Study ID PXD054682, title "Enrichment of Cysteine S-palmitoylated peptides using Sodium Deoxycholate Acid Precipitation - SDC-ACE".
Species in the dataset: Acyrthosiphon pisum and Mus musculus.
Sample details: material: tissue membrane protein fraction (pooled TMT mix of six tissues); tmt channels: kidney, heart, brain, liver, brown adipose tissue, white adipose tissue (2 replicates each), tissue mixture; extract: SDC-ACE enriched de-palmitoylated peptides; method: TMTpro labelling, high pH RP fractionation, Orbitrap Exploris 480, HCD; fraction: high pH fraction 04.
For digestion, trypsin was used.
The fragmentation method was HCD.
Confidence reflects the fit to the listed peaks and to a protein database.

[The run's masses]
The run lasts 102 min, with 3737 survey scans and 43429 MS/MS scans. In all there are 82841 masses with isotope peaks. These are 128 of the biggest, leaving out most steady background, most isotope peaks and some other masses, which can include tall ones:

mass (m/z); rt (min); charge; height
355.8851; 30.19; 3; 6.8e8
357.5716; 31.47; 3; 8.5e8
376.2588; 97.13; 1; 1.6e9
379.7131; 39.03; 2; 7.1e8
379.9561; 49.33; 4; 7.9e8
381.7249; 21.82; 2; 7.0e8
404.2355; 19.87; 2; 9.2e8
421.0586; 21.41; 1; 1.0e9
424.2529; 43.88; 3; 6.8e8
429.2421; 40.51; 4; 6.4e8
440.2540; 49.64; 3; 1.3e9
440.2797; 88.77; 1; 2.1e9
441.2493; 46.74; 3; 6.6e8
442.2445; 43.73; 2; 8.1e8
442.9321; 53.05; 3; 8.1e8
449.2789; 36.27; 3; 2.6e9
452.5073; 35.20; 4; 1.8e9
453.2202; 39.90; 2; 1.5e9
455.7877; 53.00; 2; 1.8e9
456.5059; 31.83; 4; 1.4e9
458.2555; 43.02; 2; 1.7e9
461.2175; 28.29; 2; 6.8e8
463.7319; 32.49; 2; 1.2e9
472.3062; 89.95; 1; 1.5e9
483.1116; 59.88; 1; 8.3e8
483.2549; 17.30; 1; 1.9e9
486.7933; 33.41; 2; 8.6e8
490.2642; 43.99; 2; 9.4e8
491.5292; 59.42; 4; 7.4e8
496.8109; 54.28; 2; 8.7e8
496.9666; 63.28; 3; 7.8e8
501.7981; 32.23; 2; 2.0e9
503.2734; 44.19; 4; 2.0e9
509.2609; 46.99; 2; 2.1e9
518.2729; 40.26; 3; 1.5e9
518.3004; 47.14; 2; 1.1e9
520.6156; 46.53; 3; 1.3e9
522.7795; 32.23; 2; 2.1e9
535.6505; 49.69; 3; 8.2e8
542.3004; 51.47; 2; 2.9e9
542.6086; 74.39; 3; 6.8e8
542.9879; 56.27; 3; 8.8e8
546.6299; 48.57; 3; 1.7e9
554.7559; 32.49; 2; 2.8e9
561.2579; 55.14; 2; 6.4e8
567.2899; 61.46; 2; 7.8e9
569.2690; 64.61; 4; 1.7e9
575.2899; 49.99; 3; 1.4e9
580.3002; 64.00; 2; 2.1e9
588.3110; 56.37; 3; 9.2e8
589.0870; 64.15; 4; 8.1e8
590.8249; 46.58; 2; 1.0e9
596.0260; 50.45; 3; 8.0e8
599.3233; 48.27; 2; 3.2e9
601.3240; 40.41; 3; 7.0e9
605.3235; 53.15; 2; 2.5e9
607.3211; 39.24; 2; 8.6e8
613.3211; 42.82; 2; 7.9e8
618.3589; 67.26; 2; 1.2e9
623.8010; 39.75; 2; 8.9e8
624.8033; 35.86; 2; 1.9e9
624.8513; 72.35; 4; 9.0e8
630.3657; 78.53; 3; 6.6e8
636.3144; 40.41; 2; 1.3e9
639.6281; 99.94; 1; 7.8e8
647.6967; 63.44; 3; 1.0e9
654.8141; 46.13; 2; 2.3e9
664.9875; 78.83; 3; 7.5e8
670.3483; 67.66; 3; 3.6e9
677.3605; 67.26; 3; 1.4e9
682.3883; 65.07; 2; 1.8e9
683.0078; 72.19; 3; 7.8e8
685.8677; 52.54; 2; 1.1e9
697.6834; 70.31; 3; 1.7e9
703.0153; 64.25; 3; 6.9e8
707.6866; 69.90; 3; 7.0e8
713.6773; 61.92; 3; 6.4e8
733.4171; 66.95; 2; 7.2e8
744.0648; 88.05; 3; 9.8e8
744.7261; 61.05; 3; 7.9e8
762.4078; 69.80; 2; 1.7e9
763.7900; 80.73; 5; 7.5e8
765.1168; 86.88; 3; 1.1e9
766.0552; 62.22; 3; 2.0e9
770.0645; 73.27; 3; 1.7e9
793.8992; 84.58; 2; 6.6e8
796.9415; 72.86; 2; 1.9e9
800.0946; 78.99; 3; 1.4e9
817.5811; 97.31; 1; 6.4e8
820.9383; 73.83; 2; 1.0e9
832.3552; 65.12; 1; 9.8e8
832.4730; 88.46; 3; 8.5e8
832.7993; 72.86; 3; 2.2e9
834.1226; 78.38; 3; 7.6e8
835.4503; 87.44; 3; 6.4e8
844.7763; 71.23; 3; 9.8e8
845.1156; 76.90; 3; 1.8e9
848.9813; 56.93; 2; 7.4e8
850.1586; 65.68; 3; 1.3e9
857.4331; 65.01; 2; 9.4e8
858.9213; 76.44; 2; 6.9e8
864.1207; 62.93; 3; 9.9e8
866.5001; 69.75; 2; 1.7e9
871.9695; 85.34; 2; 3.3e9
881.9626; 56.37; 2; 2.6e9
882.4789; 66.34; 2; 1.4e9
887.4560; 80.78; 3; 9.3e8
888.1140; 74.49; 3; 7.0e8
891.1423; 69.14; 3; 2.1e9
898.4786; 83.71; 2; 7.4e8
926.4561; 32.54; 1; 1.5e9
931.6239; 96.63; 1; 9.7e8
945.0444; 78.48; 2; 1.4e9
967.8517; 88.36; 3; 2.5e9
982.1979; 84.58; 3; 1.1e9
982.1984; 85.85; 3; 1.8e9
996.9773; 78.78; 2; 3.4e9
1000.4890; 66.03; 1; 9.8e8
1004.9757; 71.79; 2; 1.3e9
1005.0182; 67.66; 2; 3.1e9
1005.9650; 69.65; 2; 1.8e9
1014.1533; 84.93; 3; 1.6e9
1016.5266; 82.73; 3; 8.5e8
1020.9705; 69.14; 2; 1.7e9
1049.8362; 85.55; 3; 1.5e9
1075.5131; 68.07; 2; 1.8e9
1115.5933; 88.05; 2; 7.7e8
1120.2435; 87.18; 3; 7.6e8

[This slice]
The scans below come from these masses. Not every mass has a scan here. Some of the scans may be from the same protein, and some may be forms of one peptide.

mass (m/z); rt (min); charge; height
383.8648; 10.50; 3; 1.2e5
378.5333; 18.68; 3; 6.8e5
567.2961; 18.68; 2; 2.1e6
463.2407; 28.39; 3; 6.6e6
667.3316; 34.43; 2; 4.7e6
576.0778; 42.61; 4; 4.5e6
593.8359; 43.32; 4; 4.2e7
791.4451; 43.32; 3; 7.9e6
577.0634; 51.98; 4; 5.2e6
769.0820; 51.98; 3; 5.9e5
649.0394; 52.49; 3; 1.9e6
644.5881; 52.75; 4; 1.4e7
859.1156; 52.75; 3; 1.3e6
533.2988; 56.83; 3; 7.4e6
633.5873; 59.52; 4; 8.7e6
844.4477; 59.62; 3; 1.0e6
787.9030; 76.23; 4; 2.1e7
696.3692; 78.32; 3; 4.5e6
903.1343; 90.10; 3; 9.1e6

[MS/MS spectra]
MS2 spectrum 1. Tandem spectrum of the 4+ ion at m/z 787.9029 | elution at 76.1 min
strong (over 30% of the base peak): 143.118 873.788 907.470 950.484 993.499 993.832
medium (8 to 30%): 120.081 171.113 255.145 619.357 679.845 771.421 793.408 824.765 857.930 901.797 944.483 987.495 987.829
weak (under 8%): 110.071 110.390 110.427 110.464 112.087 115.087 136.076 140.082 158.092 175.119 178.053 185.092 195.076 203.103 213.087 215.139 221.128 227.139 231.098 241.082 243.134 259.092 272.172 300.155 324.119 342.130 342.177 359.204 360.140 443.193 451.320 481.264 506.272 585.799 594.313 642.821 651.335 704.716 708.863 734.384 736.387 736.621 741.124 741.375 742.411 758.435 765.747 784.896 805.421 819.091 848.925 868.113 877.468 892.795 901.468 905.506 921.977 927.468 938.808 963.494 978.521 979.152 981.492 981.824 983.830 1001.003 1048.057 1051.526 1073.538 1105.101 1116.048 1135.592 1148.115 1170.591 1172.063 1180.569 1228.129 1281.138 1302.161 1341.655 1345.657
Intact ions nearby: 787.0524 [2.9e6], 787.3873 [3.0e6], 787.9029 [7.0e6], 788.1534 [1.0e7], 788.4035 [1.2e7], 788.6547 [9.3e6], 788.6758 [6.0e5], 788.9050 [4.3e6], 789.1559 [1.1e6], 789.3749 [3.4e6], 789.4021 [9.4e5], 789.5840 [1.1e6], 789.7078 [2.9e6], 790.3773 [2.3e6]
First choice: no peptide assigned

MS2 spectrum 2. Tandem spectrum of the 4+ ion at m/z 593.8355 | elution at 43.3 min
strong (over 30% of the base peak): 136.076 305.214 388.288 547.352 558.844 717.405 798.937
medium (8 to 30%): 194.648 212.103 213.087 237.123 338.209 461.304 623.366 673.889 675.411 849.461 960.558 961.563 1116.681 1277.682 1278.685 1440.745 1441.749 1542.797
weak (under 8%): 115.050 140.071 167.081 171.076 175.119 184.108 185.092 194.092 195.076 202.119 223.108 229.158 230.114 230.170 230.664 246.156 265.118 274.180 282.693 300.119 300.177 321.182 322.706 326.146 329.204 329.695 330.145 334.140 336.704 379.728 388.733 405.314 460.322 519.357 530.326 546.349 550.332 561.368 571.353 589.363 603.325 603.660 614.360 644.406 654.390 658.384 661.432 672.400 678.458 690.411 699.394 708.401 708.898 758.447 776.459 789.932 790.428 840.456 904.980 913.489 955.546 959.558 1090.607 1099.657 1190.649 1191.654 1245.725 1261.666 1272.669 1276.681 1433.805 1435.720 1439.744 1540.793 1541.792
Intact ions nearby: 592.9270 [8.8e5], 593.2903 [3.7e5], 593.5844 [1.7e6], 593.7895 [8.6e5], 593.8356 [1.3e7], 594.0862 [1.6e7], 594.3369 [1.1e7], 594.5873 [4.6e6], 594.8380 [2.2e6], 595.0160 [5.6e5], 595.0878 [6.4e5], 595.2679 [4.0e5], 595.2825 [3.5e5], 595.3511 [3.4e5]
First choice: NK(tmtpro)QTYSTEPNNLK(tmtpro)AR, probability 99%
From: Large ribosomal subunit protein eL28 (Rpl28, P41105)
Peaks accounted for: 136.076 is Imm-Y, 175.119 is y1, 184.108 is int PN-CO, 202.119 is int QT-CO, 212.103 is int PN, 230.114 is int QT, 237.123 is int TY-CO, 246.156 is y2, 265.118 is int TY, 274.180 is b2^2, 305.214 is intact tag, 326.146 is int PNN, 329.204 is b3-H2O^2, 329.695 is b3-NH3^2, 338.209 is b3^2, 379.728 is b4-H2O^2, 388.733 is b4^2, 519.357 is a2, 530.326 is b2-NH3, 547.352 is b2, 550.332 is y7-NH3^2, 558.844 is y7^2, 561.368 is int K(tmtpro)Q, 614.360 is y8-H2O^2, 623.366 is y8^2, 658.384 is b3-NH3, 661.432 is y3-NH3, 673.889 is y9^2, 675.411 is b3, 678.458 is y3, 708.401 is y10-H2O^2, 708.898 is y10-NH3^2, 717.405 is y10^2, 758.447 is b4-H2O, 776.459 is b4, 789.932 is y11-H2O^2, 790.428 is y11-NH3^2, 798.937 is y11^2, 840.456 is y12-H2O^2, 849.461 is y12^2, 904.980 is y13-NH3^2, 913.489 is y13^2, 1090.607 is b14-H2O^2, 1099.657 is y7-NH3, 1116.681 is y7, 1245.725 is y8, 1433.805 is y10

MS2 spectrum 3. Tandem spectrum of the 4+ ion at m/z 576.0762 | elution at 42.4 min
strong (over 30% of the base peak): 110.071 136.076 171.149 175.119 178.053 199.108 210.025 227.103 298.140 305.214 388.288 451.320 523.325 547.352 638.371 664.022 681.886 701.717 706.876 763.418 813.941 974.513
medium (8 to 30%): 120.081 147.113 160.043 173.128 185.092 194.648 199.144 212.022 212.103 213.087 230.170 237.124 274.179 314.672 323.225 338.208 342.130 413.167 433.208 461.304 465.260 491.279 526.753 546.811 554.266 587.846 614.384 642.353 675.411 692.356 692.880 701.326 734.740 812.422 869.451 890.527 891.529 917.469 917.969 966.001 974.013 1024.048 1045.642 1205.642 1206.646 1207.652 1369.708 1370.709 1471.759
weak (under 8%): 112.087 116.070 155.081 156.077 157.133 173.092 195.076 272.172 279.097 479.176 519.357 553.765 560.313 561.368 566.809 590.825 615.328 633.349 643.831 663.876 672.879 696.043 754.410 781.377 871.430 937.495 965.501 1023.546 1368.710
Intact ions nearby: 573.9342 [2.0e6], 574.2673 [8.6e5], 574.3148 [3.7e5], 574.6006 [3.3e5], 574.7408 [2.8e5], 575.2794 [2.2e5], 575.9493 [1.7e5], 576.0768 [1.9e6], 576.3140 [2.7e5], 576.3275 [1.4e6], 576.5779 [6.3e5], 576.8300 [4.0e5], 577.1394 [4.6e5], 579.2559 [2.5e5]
First choice: unknown

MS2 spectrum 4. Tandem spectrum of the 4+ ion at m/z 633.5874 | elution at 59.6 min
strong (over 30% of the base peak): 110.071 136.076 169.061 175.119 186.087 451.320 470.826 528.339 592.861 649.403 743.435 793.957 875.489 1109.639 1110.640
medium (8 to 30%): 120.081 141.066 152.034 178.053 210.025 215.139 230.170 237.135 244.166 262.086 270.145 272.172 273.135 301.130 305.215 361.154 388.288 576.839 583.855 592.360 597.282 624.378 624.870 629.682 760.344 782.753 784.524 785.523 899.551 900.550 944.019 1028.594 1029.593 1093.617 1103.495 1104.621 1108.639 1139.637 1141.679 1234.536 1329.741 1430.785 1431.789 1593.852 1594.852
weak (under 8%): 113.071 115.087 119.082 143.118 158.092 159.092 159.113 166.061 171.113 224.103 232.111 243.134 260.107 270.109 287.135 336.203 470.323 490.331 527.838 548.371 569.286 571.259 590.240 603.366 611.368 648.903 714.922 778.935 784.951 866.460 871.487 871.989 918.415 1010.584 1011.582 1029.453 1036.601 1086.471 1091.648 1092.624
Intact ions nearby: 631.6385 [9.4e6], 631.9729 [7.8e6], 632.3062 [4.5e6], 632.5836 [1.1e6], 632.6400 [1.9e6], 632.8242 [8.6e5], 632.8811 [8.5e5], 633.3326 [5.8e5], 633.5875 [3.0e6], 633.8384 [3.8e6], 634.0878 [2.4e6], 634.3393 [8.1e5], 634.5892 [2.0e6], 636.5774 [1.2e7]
First choice: GQTC(cam)VVHYTGMLEDGK(tmtpro)K(tmtpro), probability 99%
From: Peptidyl-prolyl cis-trans isomerase FKBP1A (Fkbp1a, P26883)
Peaks accounted for: 110.071 is Imm-H, 136.076 is Imm-Y, 158.092 is a2, 169.061 is b2-NH3, 186.087 is b2, 215.139 is int LE-CO, 232.111 is int C(cam)V-CO, 237.135 is int VH, 243.134 is int LE, 260.107 is int C(cam)V, 262.086 is int TC(cam), 270.109 is b3-NH3, 273.135 is int HY-CO, 287.135 is b3, 301.130 is int HY, 305.215 is intact tag, 336.203 is int VVH, 361.154 is int TC(cam)V, 451.320 is y1, 470.826 is y3^2, 490.331 is int GK(tmtpro), 528.339 is y4^2, 583.855 is y5-H2O^2, 592.861 is y5^2, 629.682 is y11^3, 649.403 is y6^2, 714.922 is y7^2, 743.435 is y8^2, 782.753 is y15^3, 784.951 is y9-H2O^2, 793.957 is y9^2, 875.489 is y10^2, 944.019 is y11^2, 1029.453 is b9-NH3, 1086.471 is b10-NH3, 1103.495 is b10, 1234.536 is b11

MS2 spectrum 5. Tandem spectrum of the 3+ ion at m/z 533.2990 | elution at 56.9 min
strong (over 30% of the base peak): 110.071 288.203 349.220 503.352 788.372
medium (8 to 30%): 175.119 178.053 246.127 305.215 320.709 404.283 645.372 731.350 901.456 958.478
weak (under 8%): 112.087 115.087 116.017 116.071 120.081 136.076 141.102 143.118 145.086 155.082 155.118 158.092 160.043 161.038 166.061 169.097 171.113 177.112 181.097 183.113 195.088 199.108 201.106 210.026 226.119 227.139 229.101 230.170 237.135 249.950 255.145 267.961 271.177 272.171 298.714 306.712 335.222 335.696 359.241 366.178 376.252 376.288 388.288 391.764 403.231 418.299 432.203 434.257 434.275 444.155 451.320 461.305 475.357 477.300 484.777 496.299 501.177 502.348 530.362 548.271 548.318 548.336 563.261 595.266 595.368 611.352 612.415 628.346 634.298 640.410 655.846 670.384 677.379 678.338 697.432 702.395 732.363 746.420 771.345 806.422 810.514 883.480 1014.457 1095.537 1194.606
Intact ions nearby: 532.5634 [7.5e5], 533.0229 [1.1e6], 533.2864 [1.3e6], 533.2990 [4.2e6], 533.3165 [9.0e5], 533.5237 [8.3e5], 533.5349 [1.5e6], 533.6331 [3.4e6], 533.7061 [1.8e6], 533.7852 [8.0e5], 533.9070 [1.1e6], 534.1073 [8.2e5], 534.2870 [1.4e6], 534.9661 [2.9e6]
First choice: (tmtpro)-VVHGIGPAC(cam)DLR, probability 99%
From: Triacylglycerol hydrolase DDHD2 (Ddhd2, Q80Y98)
Peaks accounted for: 110.071 is Imm-H, 112.087 is Imm-R-NH3, 141.102 is int PA-CO, 143.118 is int GI-CO, 155.082 is int GP, 158.092 is y1-NH3, 169.097 is int PA, 171.113 is int GI, 175.119 is y1, 195.088 is int HG, 226.119 is int GPA, 237.135 is int VH, 271.177 is y2-NH3, 288.203 is y2, 305.215 is intact tag, 320.709 is b3^2, 349.220 is b4^2, 366.178 is y6^2, 376.288 is a1, 403.231 is y3, 404.283 is b1, 434.275 is b6^2, 444.155 is int PAC(cam)D, 475.357 is a2, 503.352 is b2, 548.271 is y10^2, 563.261 is y4, 612.415 is a3, 634.298 is y5, 640.410 is b3, 655.846 is b10^2, 697.432 is b4, 731.350 is y6, 771.345 is y7-NH3, 788.372 is y7, 810.514 is b5, 901.456 is y8, 958.478 is y9, 1095.537 is y10, 1194.606 is y11

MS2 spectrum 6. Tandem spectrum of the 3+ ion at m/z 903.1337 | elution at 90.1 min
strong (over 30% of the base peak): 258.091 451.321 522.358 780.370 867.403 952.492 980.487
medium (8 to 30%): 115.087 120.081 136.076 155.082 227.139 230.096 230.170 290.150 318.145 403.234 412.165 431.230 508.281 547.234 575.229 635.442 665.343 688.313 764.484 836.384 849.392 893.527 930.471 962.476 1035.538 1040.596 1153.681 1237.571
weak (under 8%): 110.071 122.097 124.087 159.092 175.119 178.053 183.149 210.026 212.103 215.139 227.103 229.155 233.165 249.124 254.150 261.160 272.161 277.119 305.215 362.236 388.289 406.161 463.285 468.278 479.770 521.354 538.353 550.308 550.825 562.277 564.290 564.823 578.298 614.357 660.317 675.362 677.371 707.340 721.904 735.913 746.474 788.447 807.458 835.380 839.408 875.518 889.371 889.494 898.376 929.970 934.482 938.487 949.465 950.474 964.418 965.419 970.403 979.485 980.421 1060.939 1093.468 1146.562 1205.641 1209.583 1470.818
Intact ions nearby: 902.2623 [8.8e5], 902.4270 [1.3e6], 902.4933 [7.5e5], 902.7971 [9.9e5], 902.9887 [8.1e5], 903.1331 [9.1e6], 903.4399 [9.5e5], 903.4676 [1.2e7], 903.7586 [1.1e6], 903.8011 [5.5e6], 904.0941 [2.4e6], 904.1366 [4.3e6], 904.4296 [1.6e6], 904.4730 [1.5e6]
First choice: (tmtpro)-GTSDDSIPC(cam)PGYLFEEIAK(tmtpro), probability 99%
From: AP-4 complex accessory subunit Tepsin (Tepsin, Q3U3N6)
Peaks accounted for: 120.081 is Imm-F, 136.076 is Imm-Y, 155.082 is int PG, 230.096 is int PC(cam)-CO, 233.165 is int LF-CO, 249.124 is int FE-CO, 258.091 is int PC(cam), 261.160 is int LF, 277.119 is int FE, 305.215 is intact tag, 318.145 is int PGY, 362.236 is b1, 406.161 is int FEE, 412.165 is int PC(cam)PG, 431.230 is int PGYL, 451.321 is y1, 463.285 is b2, 522.358 is y2, 575.229 is int PC(cam)PGY, 578.298 is int PGYLF, 635.442 is y3, 665.343 is b4, 688.313 is int PC(cam)PGYL, 707.340 is int PGYLFE, 735.913 is y10^2, 746.474 is y4-H2O, 764.484 is y4, 780.370 is b5, 839.408 is a6, 849.392 is b6-H2O, 867.403 is b6, 875.518 is y5-H2O, 893.527 is y5, 952.492 is a7, 962.476 is b7-H2O, 980.487 is b7, 1040.596 is y6, 1153.681 is y7, 1209.583 is a9, 1237.571 is b9, 1470.818 is y10

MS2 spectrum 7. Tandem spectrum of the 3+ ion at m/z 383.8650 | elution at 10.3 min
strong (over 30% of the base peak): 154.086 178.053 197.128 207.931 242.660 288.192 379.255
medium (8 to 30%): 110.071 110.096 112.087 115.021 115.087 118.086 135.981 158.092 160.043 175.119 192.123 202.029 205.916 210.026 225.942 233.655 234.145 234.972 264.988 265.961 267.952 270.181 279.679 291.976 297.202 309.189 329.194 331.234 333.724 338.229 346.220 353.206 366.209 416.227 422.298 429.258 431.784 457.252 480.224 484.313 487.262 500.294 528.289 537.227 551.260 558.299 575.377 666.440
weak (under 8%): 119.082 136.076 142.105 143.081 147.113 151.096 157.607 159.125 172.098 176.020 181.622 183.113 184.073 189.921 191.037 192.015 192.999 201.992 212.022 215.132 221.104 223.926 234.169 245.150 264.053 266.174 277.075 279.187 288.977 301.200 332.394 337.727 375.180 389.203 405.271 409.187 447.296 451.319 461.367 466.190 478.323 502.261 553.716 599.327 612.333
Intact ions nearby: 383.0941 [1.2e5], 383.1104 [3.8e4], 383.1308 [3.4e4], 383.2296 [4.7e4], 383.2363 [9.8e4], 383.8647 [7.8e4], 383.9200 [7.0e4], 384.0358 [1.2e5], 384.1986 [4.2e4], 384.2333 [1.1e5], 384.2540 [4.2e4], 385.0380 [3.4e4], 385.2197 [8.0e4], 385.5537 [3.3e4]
First choice: RTAQAAAAM(ox)SR, probability 80%; or something else, probability 20%
From: Galactokinase (Galk1, Q9R0N0), if the peptide is right
Peaks accounted for: 112.087 is Imm-R-NH3, 158.092 is y1-NH3, 175.119 is y1, 301.200 is a3, 329.194 is b3, 409.187 is y3, 416.227 is y4-CH4SO, 429.258 is a4, 457.252 is b4, 480.224 is y4, 487.262 is y5-CH4SO, 500.294 is a5, 528.289 is b5, 551.260 is y5, 558.299 is y6-CH4SO, 599.327 is b6

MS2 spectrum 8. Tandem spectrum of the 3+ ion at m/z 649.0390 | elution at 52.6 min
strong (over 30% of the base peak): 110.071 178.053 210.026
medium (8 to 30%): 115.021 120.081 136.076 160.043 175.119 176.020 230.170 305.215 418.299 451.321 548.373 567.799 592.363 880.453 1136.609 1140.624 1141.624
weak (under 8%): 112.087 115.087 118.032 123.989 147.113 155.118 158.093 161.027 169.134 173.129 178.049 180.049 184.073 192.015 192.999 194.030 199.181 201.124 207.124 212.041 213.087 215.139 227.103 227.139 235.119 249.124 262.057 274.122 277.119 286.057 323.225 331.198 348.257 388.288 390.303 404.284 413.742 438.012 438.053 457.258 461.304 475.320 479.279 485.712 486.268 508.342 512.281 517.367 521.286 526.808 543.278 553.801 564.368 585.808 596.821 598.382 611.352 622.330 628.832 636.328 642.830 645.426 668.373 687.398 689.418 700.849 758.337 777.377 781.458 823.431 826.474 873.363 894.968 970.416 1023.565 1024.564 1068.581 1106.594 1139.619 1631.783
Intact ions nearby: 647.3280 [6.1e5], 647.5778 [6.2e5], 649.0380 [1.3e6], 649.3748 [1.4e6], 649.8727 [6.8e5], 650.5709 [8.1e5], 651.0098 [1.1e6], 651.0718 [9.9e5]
First choice: (tmtpro)-SSLPHSQENLPK(tmtpro), probability 99%
From: Interferon regulatory factor 3 (Irf3, P70671)
Peaks accounted for: 110.071 is Imm-H, 305.215 is intact tag, 413.742 is b5^2, 451.321 is y1, 457.258 is b6^2, 479.279 is b2, 512.281 is b7-H2O^2, 521.286 is b7^2, 548.373 is y2, 564.368 is a3, 585.808 is b8^2, 592.363 is b3, 642.830 is b9^2, 668.373 is y9-H2O^2, 689.418 is b4, 826.474 is b5, 1023.565 is b7-H2O, 1024.564 is b7-H2O iso1

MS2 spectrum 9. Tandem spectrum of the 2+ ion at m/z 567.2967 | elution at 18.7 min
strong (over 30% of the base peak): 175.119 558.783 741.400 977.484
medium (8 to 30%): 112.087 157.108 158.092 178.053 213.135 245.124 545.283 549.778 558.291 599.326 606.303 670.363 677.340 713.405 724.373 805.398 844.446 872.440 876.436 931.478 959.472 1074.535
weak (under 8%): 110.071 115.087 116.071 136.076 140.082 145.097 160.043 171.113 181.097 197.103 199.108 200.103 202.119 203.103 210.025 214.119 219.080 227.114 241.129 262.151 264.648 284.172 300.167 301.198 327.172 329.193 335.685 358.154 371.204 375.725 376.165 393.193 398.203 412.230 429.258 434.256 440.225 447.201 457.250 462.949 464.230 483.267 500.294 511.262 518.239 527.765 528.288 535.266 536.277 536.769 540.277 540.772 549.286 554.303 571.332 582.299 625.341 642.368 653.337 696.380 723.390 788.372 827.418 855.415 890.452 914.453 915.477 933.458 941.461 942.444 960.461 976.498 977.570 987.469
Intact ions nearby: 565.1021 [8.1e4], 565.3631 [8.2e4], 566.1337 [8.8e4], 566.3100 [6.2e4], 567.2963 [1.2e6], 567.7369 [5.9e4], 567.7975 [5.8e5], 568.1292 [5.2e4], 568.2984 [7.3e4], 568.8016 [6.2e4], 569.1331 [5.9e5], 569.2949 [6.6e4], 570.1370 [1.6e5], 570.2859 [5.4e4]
First choice: RTAQAAAAMSR, probability 99%
From: Galactokinase (Galk1, Q9R0N0)
Peaks accounted for: 112.087 is Imm-R-NH3, 157.108 is y1-H2O, 158.092 is y1-NH3, 175.119 is y1, 200.103 is int AQ, 214.119 is int AAA, 219.080 is int MS, 241.129 is b2-NH3, 245.124 is y2-NH3, 262.151 is y2, 264.648 is b5^2, 300.167 is b6^2, 301.198 is a3, 327.172 is b7-NH3^2, 329.193 is b3, 335.685 is b7^2, 371.204 is b8^2, 376.165 is y3-NH3, 393.193 is y3, 429.258 is a4, 440.225 is b4-NH3, 447.201 is y4-NH3, 457.250 is b4, 464.230 is y4, 500.294 is a5, 511.262 is b5-NH3, 518.239 is y5-NH3, 528.288 is b5, 535.266 is y5, 558.291 is p-H2O^2, 558.783 is p-NH3^2, 571.332 is a6, 582.299 is b6-NH3, 599.326 is b6, 606.303 is y6, 642.368 is a7, 653.337 is b7-NH3, 670.363 is b7, 677.340 is y7, 713.405 is a8, 723.390 is b8-H2O, 724.373 is b8-NH3, 741.400 is b8, 788.372 is y8-NH3, 805.398 is y8, 844.446 is a9, 855.415 is b9-NH3, 872.440 is b9, 876.436 is y9, 931.478 is a10, 941.461 is b10-H2O, 942.444 is b10-NH3, 959.472 is b10, 960.461 is y10-NH3, 977.484 is y10

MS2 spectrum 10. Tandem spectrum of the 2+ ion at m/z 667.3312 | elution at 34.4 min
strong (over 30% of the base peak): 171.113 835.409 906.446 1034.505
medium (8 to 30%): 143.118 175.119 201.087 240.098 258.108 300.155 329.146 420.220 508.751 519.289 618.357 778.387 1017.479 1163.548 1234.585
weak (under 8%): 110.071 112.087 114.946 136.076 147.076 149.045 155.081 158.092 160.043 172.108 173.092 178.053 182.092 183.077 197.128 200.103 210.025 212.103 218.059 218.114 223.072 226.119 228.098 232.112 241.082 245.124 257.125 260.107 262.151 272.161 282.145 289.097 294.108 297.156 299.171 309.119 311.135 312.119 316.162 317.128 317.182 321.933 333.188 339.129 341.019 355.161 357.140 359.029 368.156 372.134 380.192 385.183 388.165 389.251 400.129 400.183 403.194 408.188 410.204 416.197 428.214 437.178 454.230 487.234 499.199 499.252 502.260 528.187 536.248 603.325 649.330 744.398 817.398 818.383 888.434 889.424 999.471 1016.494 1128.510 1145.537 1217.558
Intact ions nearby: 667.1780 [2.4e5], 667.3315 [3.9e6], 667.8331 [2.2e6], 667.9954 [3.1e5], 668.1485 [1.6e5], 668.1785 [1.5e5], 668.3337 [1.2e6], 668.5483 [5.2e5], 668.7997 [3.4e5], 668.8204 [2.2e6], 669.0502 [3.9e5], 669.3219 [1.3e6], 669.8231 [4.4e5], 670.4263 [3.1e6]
First choice: VAEQAGC(cam)VVSASR, probability 99%
From: Peroxisomal leader peptide-processing protease (Tysnd1, Q9DBA6)
Peaks accounted for: 112.087 is Imm-R-NH3, 143.118 is a2, 158.092 is y1-NH3, 171.113 is b2, 172.108 is int QA-CO, 173.092 is int AE-CO, 175.119 is y1, 183.077 is int AE-H2O, 200.103 is int QA, 201.087 is int AE, 218.059 is int GC(cam), 232.112 is int C(cam)V-CO, 240.098 is int EQ-H2O, 245.124 is y2-NH3, 257.125 is int QAG, 258.108 is int EQ, 260.107 is int C(cam)V, 262.151 is y2, 272.161 is a3, 282.145 is b3-H2O, 289.097 is int AGC(cam), 300.155 is b3, 311.135 is int AEQ-H2O, 316.162 is y3-NH3, 317.128 is int GC(cam)V, 329.146 is int AEQ, 333.188 is y3, 388.165 is int AGC(cam)V, 400.183 is int AEQA, 403.194 is y4-NH3, 410.204 is b4-H2O, 416.197 is int GC(cam)VV, 420.220 is y4, 428.214 is b4, 499.252 is b5, 502.260 is y5-NH3, 508.751 is y10-H2O^2, 519.289 is y5, 618.357 is y6, 778.387 is y7, 817.398 is y8-H2O, 818.383 is y8-NH3, 835.409 is y8, 888.434 is y9-H2O, 889.424 is y9-NH3, 906.446 is y9, 1016.494 is y10-H2O, 1017.479 is y10-NH3, 1034.505 is y10, 1145.537 is y11-H2O, 1163.548 is y11, 1217.558 is y12-NH3, 1234.585 is y12

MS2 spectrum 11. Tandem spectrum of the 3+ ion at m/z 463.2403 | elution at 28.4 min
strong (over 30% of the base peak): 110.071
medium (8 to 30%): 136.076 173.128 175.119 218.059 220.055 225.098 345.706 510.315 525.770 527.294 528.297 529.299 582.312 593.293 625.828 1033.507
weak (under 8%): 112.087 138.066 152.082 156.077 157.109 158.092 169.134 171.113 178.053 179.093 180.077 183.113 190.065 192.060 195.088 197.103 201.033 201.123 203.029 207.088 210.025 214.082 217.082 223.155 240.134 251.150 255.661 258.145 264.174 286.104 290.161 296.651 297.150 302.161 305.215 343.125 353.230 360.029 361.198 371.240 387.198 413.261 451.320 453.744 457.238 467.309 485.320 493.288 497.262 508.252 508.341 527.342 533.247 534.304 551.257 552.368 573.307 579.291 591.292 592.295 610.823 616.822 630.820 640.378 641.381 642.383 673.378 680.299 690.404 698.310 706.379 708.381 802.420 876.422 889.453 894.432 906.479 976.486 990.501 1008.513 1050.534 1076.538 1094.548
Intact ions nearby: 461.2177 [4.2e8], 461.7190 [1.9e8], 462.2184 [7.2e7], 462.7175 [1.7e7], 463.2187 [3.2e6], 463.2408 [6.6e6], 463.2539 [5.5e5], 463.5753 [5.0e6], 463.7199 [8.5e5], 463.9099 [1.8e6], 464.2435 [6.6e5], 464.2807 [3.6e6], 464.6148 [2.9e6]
First choice: HSLGSSEYPVRR, probability 99%
From: Galactokinase (Galk1, Q9R0N0)
Peaks accounted for: 110.071 is Imm-H, 112.087 is Imm-R-NH3, 136.076 is Imm-Y, 157.109 is y1-H2O, 158.092 is y1-NH3, 171.113 is int LG, 173.128 is int SL-CO, 175.119 is y1, 183.113 is int SL-H2O, 197.103 is a2, 201.123 is int SL, 207.088 is b2-H2O, 217.082 is int SE, 225.098 is b2, 240.134 is int SLG-H2O, 255.661 is y4-NH3^2, 258.145 is int SLG, 264.174 is y4^2, 345.706 is y5^2, 353.230 is int PVR, 413.261 is y3-NH3, 453.744 is y7^2, 457.238 is p-H2O^3, 497.262 is y8^2, 510.315 is y4-NH3, 525.770 is y9^2, 527.342 is y4, 551.257 is b6-H2O, 573.307 is y10-H2O^2, 582.312 is y10^2, 616.822 is y11-H2O^2, 625.828 is y11^2, 673.378 is y5-NH3, 680.299 is b7-H2O, 690.404 is y5, 698.310 is b7, 802.420 is y6-NH3, 889.453 is y7-NH3, 906.479 is y7, 976.486 is y8-NH3, 1033.507 is y9-NH3, 1050.534 is y9

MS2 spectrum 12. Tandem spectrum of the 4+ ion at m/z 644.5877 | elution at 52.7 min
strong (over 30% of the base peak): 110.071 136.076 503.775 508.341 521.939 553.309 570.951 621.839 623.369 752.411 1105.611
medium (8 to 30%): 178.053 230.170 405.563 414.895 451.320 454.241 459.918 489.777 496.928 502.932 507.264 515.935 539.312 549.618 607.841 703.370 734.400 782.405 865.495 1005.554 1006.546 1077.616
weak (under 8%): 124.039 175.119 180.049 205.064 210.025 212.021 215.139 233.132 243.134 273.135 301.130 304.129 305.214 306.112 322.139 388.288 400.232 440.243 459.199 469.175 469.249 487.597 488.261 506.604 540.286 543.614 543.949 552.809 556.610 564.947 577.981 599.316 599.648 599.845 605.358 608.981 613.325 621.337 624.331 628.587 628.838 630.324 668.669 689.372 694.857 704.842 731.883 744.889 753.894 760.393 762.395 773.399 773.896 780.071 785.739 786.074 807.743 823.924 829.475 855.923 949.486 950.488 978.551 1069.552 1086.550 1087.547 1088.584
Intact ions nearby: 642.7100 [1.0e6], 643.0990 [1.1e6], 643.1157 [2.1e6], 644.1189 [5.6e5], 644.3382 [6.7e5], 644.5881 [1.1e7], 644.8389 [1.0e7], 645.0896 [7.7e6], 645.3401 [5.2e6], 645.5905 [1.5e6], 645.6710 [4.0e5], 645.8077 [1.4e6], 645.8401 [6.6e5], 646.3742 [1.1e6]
First choice: (tmtpro)-RGQTC(cam)VVHYTGM(ox)LEDGK(tmtpro), probability 99%
From: Peptidyl-prolyl cis-trans isomerase FKBP1A (Fkbp1a, P26883)
Peaks accounted for: 110.071 is Imm-H, 136.076 is Imm-Y, 205.064 is int GM(ox), 215.139 is int LE-CO, 243.134 is int LE, 273.135 is int HY-CO, 301.130 is int HY, 304.129 is int YTG-H2O, 305.214 is intact tag, 306.112 is int TGM(ox), 322.139 is int YTG, 414.895 is b8^3, 451.320 is y1, 454.241 is b5^2, 459.199 is int HYTG, 469.175 is int YTGM(ox), 469.249 is b9^3, 502.932 is b10^3, 503.775 is b6^2, 508.341 is y2, 521.939 is b11^3, 553.309 is b7^2, 570.951 is b12^3, 605.358 is y3-H2O, 613.325 is b8-NH3^2, 621.839 is b8^2, 623.369 is y3, 628.587 is p-CH4SO^4, 628.838 is p-CH4SO^4 iso1, 694.857 is b9-NH3^2, 703.370 is b9^2, 734.400 is y4-H2O, 744.889 is b10-H2O^2, 752.411 is y4, 753.894 is b10^2, 773.399 is b11-H2O^2, 773.896 is b11-NH3^2, 782.405 is b11^2, 855.923 is b12^2, 865.495 is y5, 978.551 is a6, 1005.554 is y7-CH4SO, 1006.546 is b6, 1069.552 is y7, 1077.616 is a7, 1088.584 is b7-NH3, 1105.611 is b7

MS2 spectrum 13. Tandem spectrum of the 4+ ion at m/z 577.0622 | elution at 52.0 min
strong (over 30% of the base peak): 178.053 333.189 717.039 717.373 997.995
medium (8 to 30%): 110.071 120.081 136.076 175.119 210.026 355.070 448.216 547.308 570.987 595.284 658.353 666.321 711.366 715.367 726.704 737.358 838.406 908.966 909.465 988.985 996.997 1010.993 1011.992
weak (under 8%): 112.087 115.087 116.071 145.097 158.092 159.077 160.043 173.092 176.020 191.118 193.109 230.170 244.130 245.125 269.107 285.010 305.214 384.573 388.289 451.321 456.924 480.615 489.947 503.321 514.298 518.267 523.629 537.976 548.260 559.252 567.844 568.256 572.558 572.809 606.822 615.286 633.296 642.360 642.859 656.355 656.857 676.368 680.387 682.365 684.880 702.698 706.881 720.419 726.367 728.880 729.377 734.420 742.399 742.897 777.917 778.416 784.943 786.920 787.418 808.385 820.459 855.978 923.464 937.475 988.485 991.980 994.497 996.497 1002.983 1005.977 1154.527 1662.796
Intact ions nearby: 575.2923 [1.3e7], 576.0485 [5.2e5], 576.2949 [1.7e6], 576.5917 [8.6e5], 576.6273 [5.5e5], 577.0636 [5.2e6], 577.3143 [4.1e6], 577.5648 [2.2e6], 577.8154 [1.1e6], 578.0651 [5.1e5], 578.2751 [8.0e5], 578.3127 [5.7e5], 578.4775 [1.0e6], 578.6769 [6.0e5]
First choice: (tmtpro)-REK(tmtpro)EC(cam)GVTAAFDASR, probability 99%
From: Numb-like protein (Numbl, O08919)
Peaks accounted for: 112.087 is Imm-R-NH3, 120.081 is Imm-F, 158.092 is y1-NH3, 175.119 is y1, 244.130 is int TAA, 245.125 is y2-NH3, 305.214 is intact tag, 333.189 is y3, 384.573 is b4^3, 448.216 is y4, 456.924 is b6^3, 489.947 is b7^3, 503.321 is b3-NH3^2, 523.629 is b8^3, 547.308 is b9^3, 567.844 is b4-NH3^2, 570.987 is b10^3, 572.558 is p-H2O^4, 572.809 is p-NH3^4, 595.284 is y5, 658.353 is b12^3, 666.321 is y6, 676.368 is b6-NH3^2, 684.880 is b6^2, 734.420 is b7^2, 737.358 is y7, 784.943 is b8^2, 820.459 is b9^2, 838.406 is y8, 855.978 is b10^2, 937.475 is y9, 994.497 is y10, 1154.527 is y11

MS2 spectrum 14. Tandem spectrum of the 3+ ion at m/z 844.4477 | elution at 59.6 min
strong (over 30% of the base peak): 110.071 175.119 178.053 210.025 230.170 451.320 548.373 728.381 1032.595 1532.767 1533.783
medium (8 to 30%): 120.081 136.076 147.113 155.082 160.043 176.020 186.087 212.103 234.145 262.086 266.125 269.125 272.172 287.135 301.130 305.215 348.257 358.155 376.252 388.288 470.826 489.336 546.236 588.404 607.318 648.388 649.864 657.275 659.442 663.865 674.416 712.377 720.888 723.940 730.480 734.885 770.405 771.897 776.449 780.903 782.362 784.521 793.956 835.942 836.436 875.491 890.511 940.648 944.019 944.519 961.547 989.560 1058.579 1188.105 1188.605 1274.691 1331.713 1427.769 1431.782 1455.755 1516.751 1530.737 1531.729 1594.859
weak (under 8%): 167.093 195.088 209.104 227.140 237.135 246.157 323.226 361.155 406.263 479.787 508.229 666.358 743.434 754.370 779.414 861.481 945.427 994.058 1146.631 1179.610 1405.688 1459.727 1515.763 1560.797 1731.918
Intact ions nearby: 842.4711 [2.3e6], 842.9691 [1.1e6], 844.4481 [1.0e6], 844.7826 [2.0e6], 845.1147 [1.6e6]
The same neutral mass as scan 4, at another charge and at about the same time. The peaks in common include scan 4's b2, b3, y1, y3^2, y8^2, y9^2, y10^2 and y11^2.
First choice: GQTC(cam)VVHYTGMLEDGK(tmtpro)K(tmtpro), probability 95%
From: Peptidyl-prolyl cis-trans isomerase FKBP1A (Fkbp1a, P26883)
Peaks accounted for: 110.071 is Imm-H, 136.076 is Imm-Y, 186.087 is b2, 269.125 is b3-H2O, 287.135 is b3, 305.215 is intact tag, 451.320 is y1, 470.826 is y3^2, 546.236 is b5, 743.434 is y8^2, 754.370 is a7, 782.362 is b7, 793.956 is y9^2, 875.491 is y10^2, 940.648 is y3, 944.019 is y11^2, 944.519 is y11^2 iso1, 945.427 is b8

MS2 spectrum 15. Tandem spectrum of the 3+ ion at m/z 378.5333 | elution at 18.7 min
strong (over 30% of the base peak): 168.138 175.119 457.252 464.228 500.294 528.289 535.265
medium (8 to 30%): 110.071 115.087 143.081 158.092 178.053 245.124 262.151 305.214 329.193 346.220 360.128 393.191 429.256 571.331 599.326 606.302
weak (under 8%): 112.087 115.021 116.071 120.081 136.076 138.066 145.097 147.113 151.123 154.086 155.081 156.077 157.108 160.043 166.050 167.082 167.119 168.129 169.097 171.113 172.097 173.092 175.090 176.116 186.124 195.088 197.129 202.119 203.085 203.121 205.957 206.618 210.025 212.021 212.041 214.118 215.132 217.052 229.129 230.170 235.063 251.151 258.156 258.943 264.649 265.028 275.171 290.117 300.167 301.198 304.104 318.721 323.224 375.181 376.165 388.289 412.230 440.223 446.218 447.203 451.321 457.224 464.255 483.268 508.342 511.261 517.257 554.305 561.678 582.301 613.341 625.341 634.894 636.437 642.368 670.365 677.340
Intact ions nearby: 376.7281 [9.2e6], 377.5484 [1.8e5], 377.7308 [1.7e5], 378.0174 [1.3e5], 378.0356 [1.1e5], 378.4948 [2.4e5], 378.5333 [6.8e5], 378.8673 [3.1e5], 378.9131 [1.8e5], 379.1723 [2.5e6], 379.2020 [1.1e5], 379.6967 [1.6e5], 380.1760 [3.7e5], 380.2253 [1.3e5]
The same neutral mass as scan 9, at another charge and at about the same time. The peaks in common include that scan's b7, y1, y2, y3, y4, y5, y6 and y7.
First choice: RTAQAAAAMSR, probability 99%
From: Galactokinase (Galk1, Q9R0N0)
Peaks accounted for: 112.087 is Imm-R-NH3, 115.087 is int AA-CO, 143.081 is int AA, 145.097 is int TA-CO, 155.081 is int TA-H2O, 157.108 is y1-H2O, 158.092 is y1-NH3, 173.092 is int TA, 175.090 is int AM-CO, 175.119 is y1, 203.085 is int AM, 214.118 is int AAA, 229.129 is b4^2, 245.124 is y2-NH3, 258.156 is b2, 262.151 is y2, 264.649 is b5^2, 290.117 is int AMS, 300.167 is b6^2, 301.198 is a3, 329.193 is b3, 375.181 is y3-H2O, 376.165 is y3-NH3, 393.191 is y3, 429.256 is a4, 440.223 is b4-NH3, 446.218 is y4-H2O, 447.203 is y4-NH3, 457.252 is b4, 464.228 is y4, 500.294 is a5, 511.261 is b5-NH3, 517.257 is y5-H2O, 528.289 is b5, 535.265 is y5, 571.331 is a6, 582.301 is b6-NH3, 599.326 is b6, 606.302 is y6, 642.368 is a7, 670.365 is b7, 677.340 is y7

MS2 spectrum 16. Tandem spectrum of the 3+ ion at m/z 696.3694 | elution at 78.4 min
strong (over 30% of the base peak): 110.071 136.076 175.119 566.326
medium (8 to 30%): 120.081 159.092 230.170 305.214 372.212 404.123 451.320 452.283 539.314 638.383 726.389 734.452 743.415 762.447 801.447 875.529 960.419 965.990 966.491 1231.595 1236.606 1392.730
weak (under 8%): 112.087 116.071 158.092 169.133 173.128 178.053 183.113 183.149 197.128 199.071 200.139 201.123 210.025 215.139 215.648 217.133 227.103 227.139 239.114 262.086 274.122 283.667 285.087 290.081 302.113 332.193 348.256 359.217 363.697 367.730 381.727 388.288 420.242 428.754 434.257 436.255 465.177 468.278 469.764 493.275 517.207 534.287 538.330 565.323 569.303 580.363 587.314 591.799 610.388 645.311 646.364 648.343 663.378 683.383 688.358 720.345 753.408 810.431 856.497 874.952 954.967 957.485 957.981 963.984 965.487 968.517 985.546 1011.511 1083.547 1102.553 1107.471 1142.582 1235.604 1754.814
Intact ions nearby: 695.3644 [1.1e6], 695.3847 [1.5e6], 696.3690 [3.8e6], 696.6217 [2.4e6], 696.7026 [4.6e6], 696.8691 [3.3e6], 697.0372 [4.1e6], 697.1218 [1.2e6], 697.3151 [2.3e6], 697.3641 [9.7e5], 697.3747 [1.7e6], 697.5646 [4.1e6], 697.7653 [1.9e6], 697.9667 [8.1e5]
First choice: (tmtpro)-YAVYWDELPSEVRR, probability 99%
From: Triacylglycerol hydrolase DDHD2 (Ddhd2, Q80Y98)
Peaks accounted for: 112.087 is Imm-R-NH3, 136.076 is Imm-Y, 158.092 is y1-NH3, 159.092 is Imm-W, 175.119 is y1, 215.648 is y3^2, 305.214 is intact tag, 363.697 is y6-NH3^2, 372.212 is y6^2, 420.242 is y7-NH3^2, 428.754 is y7^2, 465.177 is int YWD, 468.278 is b1, 493.275 is y8^2, 539.314 is b2, 569.303 is int PSEVR, 610.388 is a3, 638.383 is b3, 646.364 is y5, 726.389 is y6-NH3, 743.415 is y6, 801.447 is b4, 856.497 is y7, 968.517 is y8-NH3, 985.546 is y8, 1083.547 is y9-NH3, 1102.553 is b6, 1231.595 is b7

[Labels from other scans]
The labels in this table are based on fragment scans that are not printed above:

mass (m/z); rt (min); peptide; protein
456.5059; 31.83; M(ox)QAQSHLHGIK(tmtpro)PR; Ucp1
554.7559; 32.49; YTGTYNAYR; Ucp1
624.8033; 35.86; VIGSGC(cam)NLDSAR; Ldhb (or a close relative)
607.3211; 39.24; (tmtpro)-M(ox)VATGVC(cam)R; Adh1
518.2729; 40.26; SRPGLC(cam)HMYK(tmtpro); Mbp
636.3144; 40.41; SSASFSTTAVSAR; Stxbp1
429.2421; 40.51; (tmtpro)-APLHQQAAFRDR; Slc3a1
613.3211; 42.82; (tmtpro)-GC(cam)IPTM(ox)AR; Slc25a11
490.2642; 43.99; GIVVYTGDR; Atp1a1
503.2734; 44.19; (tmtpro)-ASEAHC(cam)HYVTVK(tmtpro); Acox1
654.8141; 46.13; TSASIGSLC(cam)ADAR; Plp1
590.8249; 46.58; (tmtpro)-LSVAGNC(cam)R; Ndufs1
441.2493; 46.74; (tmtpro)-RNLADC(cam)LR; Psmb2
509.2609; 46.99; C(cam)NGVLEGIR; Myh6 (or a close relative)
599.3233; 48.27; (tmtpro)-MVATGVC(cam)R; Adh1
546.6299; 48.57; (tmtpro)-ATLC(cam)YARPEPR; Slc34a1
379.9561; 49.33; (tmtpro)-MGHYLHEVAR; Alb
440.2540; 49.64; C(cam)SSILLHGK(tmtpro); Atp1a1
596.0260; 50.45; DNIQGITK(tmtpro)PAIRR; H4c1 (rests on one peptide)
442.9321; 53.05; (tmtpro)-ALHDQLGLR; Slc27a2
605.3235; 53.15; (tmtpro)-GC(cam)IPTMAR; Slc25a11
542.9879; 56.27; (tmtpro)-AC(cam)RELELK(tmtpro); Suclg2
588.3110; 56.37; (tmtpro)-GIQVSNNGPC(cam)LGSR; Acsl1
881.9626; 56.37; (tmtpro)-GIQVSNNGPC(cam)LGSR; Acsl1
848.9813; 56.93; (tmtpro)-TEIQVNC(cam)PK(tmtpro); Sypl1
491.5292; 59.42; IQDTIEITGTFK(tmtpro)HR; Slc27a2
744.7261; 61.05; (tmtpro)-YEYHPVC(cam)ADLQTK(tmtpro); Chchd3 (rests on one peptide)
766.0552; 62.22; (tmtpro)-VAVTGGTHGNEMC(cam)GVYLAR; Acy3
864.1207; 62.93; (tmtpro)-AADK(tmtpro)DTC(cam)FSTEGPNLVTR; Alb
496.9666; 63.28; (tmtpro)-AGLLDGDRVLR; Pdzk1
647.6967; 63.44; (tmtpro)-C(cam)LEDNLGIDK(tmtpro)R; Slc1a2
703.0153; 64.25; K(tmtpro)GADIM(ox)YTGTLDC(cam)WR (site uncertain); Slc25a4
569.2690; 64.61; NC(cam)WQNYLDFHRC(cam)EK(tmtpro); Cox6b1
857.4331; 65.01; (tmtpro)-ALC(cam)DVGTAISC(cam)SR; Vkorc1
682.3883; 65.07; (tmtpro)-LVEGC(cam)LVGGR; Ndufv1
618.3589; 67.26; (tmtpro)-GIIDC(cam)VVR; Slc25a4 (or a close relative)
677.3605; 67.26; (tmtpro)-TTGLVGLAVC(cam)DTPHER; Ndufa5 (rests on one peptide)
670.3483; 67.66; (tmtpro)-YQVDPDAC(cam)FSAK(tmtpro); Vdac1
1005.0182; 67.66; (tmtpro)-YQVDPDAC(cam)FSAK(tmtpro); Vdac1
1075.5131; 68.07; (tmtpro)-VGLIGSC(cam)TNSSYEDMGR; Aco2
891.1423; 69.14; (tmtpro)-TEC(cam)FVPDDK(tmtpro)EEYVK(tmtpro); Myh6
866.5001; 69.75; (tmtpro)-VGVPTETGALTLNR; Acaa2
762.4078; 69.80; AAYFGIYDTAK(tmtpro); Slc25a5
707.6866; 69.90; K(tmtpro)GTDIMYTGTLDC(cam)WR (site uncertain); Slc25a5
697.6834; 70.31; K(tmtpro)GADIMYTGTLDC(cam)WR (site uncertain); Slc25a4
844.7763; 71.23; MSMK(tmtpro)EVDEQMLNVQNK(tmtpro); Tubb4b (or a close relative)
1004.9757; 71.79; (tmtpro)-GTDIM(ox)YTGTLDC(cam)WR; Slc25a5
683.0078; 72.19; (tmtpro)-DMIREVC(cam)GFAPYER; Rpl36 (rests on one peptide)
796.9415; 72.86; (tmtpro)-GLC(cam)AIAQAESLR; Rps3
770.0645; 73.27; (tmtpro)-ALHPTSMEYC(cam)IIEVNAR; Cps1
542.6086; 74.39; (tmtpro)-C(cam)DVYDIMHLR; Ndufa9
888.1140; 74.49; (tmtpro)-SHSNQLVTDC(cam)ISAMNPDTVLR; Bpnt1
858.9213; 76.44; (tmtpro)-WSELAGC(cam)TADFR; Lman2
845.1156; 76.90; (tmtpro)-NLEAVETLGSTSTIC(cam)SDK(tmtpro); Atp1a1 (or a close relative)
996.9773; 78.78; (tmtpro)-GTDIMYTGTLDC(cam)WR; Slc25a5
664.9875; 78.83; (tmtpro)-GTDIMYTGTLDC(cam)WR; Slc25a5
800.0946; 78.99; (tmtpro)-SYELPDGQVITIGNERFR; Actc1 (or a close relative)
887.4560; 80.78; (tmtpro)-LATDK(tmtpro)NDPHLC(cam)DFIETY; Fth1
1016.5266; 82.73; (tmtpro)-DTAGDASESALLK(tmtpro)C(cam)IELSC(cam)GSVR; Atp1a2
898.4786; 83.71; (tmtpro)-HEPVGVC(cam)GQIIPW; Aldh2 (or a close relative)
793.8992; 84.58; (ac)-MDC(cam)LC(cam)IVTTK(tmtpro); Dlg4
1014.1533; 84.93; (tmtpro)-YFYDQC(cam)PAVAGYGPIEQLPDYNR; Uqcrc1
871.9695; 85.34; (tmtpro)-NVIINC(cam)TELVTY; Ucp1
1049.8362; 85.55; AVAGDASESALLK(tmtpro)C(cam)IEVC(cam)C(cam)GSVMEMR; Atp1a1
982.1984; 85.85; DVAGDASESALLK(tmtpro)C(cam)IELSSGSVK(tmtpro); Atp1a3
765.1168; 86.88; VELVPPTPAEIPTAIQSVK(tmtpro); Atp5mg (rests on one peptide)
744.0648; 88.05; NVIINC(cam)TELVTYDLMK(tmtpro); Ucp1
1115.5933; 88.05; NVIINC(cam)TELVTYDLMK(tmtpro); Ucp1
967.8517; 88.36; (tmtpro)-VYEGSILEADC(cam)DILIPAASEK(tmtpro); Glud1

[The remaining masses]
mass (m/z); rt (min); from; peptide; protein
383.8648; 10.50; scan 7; RTAQAAAAM(ox)SR (uncertain); Galk1, if the peptide is right
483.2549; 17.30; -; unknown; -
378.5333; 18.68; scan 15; RTAQAAAAMSR; Galk1
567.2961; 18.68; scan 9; RTAQAAAAMSR; Galk1
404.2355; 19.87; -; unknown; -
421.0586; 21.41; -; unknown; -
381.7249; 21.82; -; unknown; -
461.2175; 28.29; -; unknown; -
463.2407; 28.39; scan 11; HSLGSSEYPVRR; Galk1
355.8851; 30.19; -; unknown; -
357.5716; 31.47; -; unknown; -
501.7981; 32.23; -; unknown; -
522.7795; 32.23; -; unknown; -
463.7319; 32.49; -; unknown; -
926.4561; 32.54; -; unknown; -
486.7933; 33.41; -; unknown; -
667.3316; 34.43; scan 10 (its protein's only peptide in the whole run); VAEQAGC(cam)VVSASR; Tysnd1 (rests on one peptide)
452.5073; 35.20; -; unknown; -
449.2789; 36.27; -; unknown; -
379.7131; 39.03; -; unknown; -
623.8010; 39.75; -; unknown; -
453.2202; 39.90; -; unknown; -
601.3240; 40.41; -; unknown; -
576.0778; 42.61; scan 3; unknown; -
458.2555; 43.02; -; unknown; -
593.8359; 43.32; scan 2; NK(tmtpro)QTYSTEPNNLK(tmtpro)AR; Rpl28
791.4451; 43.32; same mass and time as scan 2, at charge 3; NK(tmtpro)QTYSTEPNNLK(tmtpro)AR; Rpl28
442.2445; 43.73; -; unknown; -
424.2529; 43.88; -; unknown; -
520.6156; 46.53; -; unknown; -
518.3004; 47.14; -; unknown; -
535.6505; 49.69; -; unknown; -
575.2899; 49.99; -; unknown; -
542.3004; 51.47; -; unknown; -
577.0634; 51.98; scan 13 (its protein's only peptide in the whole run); (tmtpro)-REK(tmtpro)EC(cam)GVTAAFDASR; Numbl (rests on one peptide)
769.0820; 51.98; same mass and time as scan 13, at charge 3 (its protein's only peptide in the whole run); (tmtpro)-REK(tmtpro)EC(cam)GVTAAFDASR; Numbl (rests on one peptide)
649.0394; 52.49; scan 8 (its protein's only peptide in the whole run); (tmtpro)-SSLPHSQENLPK(tmtpro); Irf3 (rests on one peptide)
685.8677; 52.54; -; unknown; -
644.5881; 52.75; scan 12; (tmtpro)-RGQTC(cam)VVHYTGM(ox)LEDGK(tmtpro); Fkbp1a
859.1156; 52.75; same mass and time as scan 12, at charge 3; (tmtpro)-RGQTC(cam)VVHYTGM(ox)LEDGK(tmtpro); Fkbp1a
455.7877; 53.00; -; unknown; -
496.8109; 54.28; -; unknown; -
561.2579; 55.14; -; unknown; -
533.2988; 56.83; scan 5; (tmtpro)-VVHGIGPAC(cam)DLR; Ddhd2
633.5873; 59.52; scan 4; GQTC(cam)VVHYTGMLEDGK(tmtpro)K(tmtpro); Fkbp1a
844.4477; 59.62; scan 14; GQTC(cam)VVHYTGMLEDGK(tmtpro)K(tmtpro); Fkbp1a
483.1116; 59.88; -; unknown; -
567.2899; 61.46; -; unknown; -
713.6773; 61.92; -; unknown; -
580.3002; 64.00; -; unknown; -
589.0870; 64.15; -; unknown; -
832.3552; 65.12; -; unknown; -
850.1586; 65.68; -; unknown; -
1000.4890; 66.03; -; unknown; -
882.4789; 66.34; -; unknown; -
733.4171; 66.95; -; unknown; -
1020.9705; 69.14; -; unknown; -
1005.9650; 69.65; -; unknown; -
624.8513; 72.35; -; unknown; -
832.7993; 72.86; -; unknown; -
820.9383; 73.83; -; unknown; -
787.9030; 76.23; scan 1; unknown; -
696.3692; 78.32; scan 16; (tmtpro)-YAVYWDELPSEVRR; Ddhd2
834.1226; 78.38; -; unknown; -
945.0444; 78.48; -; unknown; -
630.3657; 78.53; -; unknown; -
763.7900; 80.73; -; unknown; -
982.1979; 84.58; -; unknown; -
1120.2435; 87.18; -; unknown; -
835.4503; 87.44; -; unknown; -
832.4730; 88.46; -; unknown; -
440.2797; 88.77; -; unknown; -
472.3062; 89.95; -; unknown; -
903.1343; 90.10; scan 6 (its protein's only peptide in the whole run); (tmtpro)-GTSDDSIPC(cam)PGYLFEEIAK(tmtpro); Tepsin (rests on one peptide)
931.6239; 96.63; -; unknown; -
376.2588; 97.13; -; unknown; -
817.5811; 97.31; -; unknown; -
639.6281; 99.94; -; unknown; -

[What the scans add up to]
- Scans 4, 12 and 14: 2 peptides of Peptidyl-prolyl cis-trans isomerase FKBP1A (Fkbp1a, P26883). These scans cover residues 19-36 of its 108 residues.
- Scans 5 and 16: 2 peptides of Triacylglycerol hydrolase DDHD2 (Ddhd2, Q80Y98). These scans cover residues 99-112 and 219-230 of its 699 residues.
- Scans 9, 11 and 15: 2 peptides of Galactokinase (Galk1, Q9R0N0). These scans cover residues 229-240 and 287-297 of its 392 residues. Scan 7 may belong here too.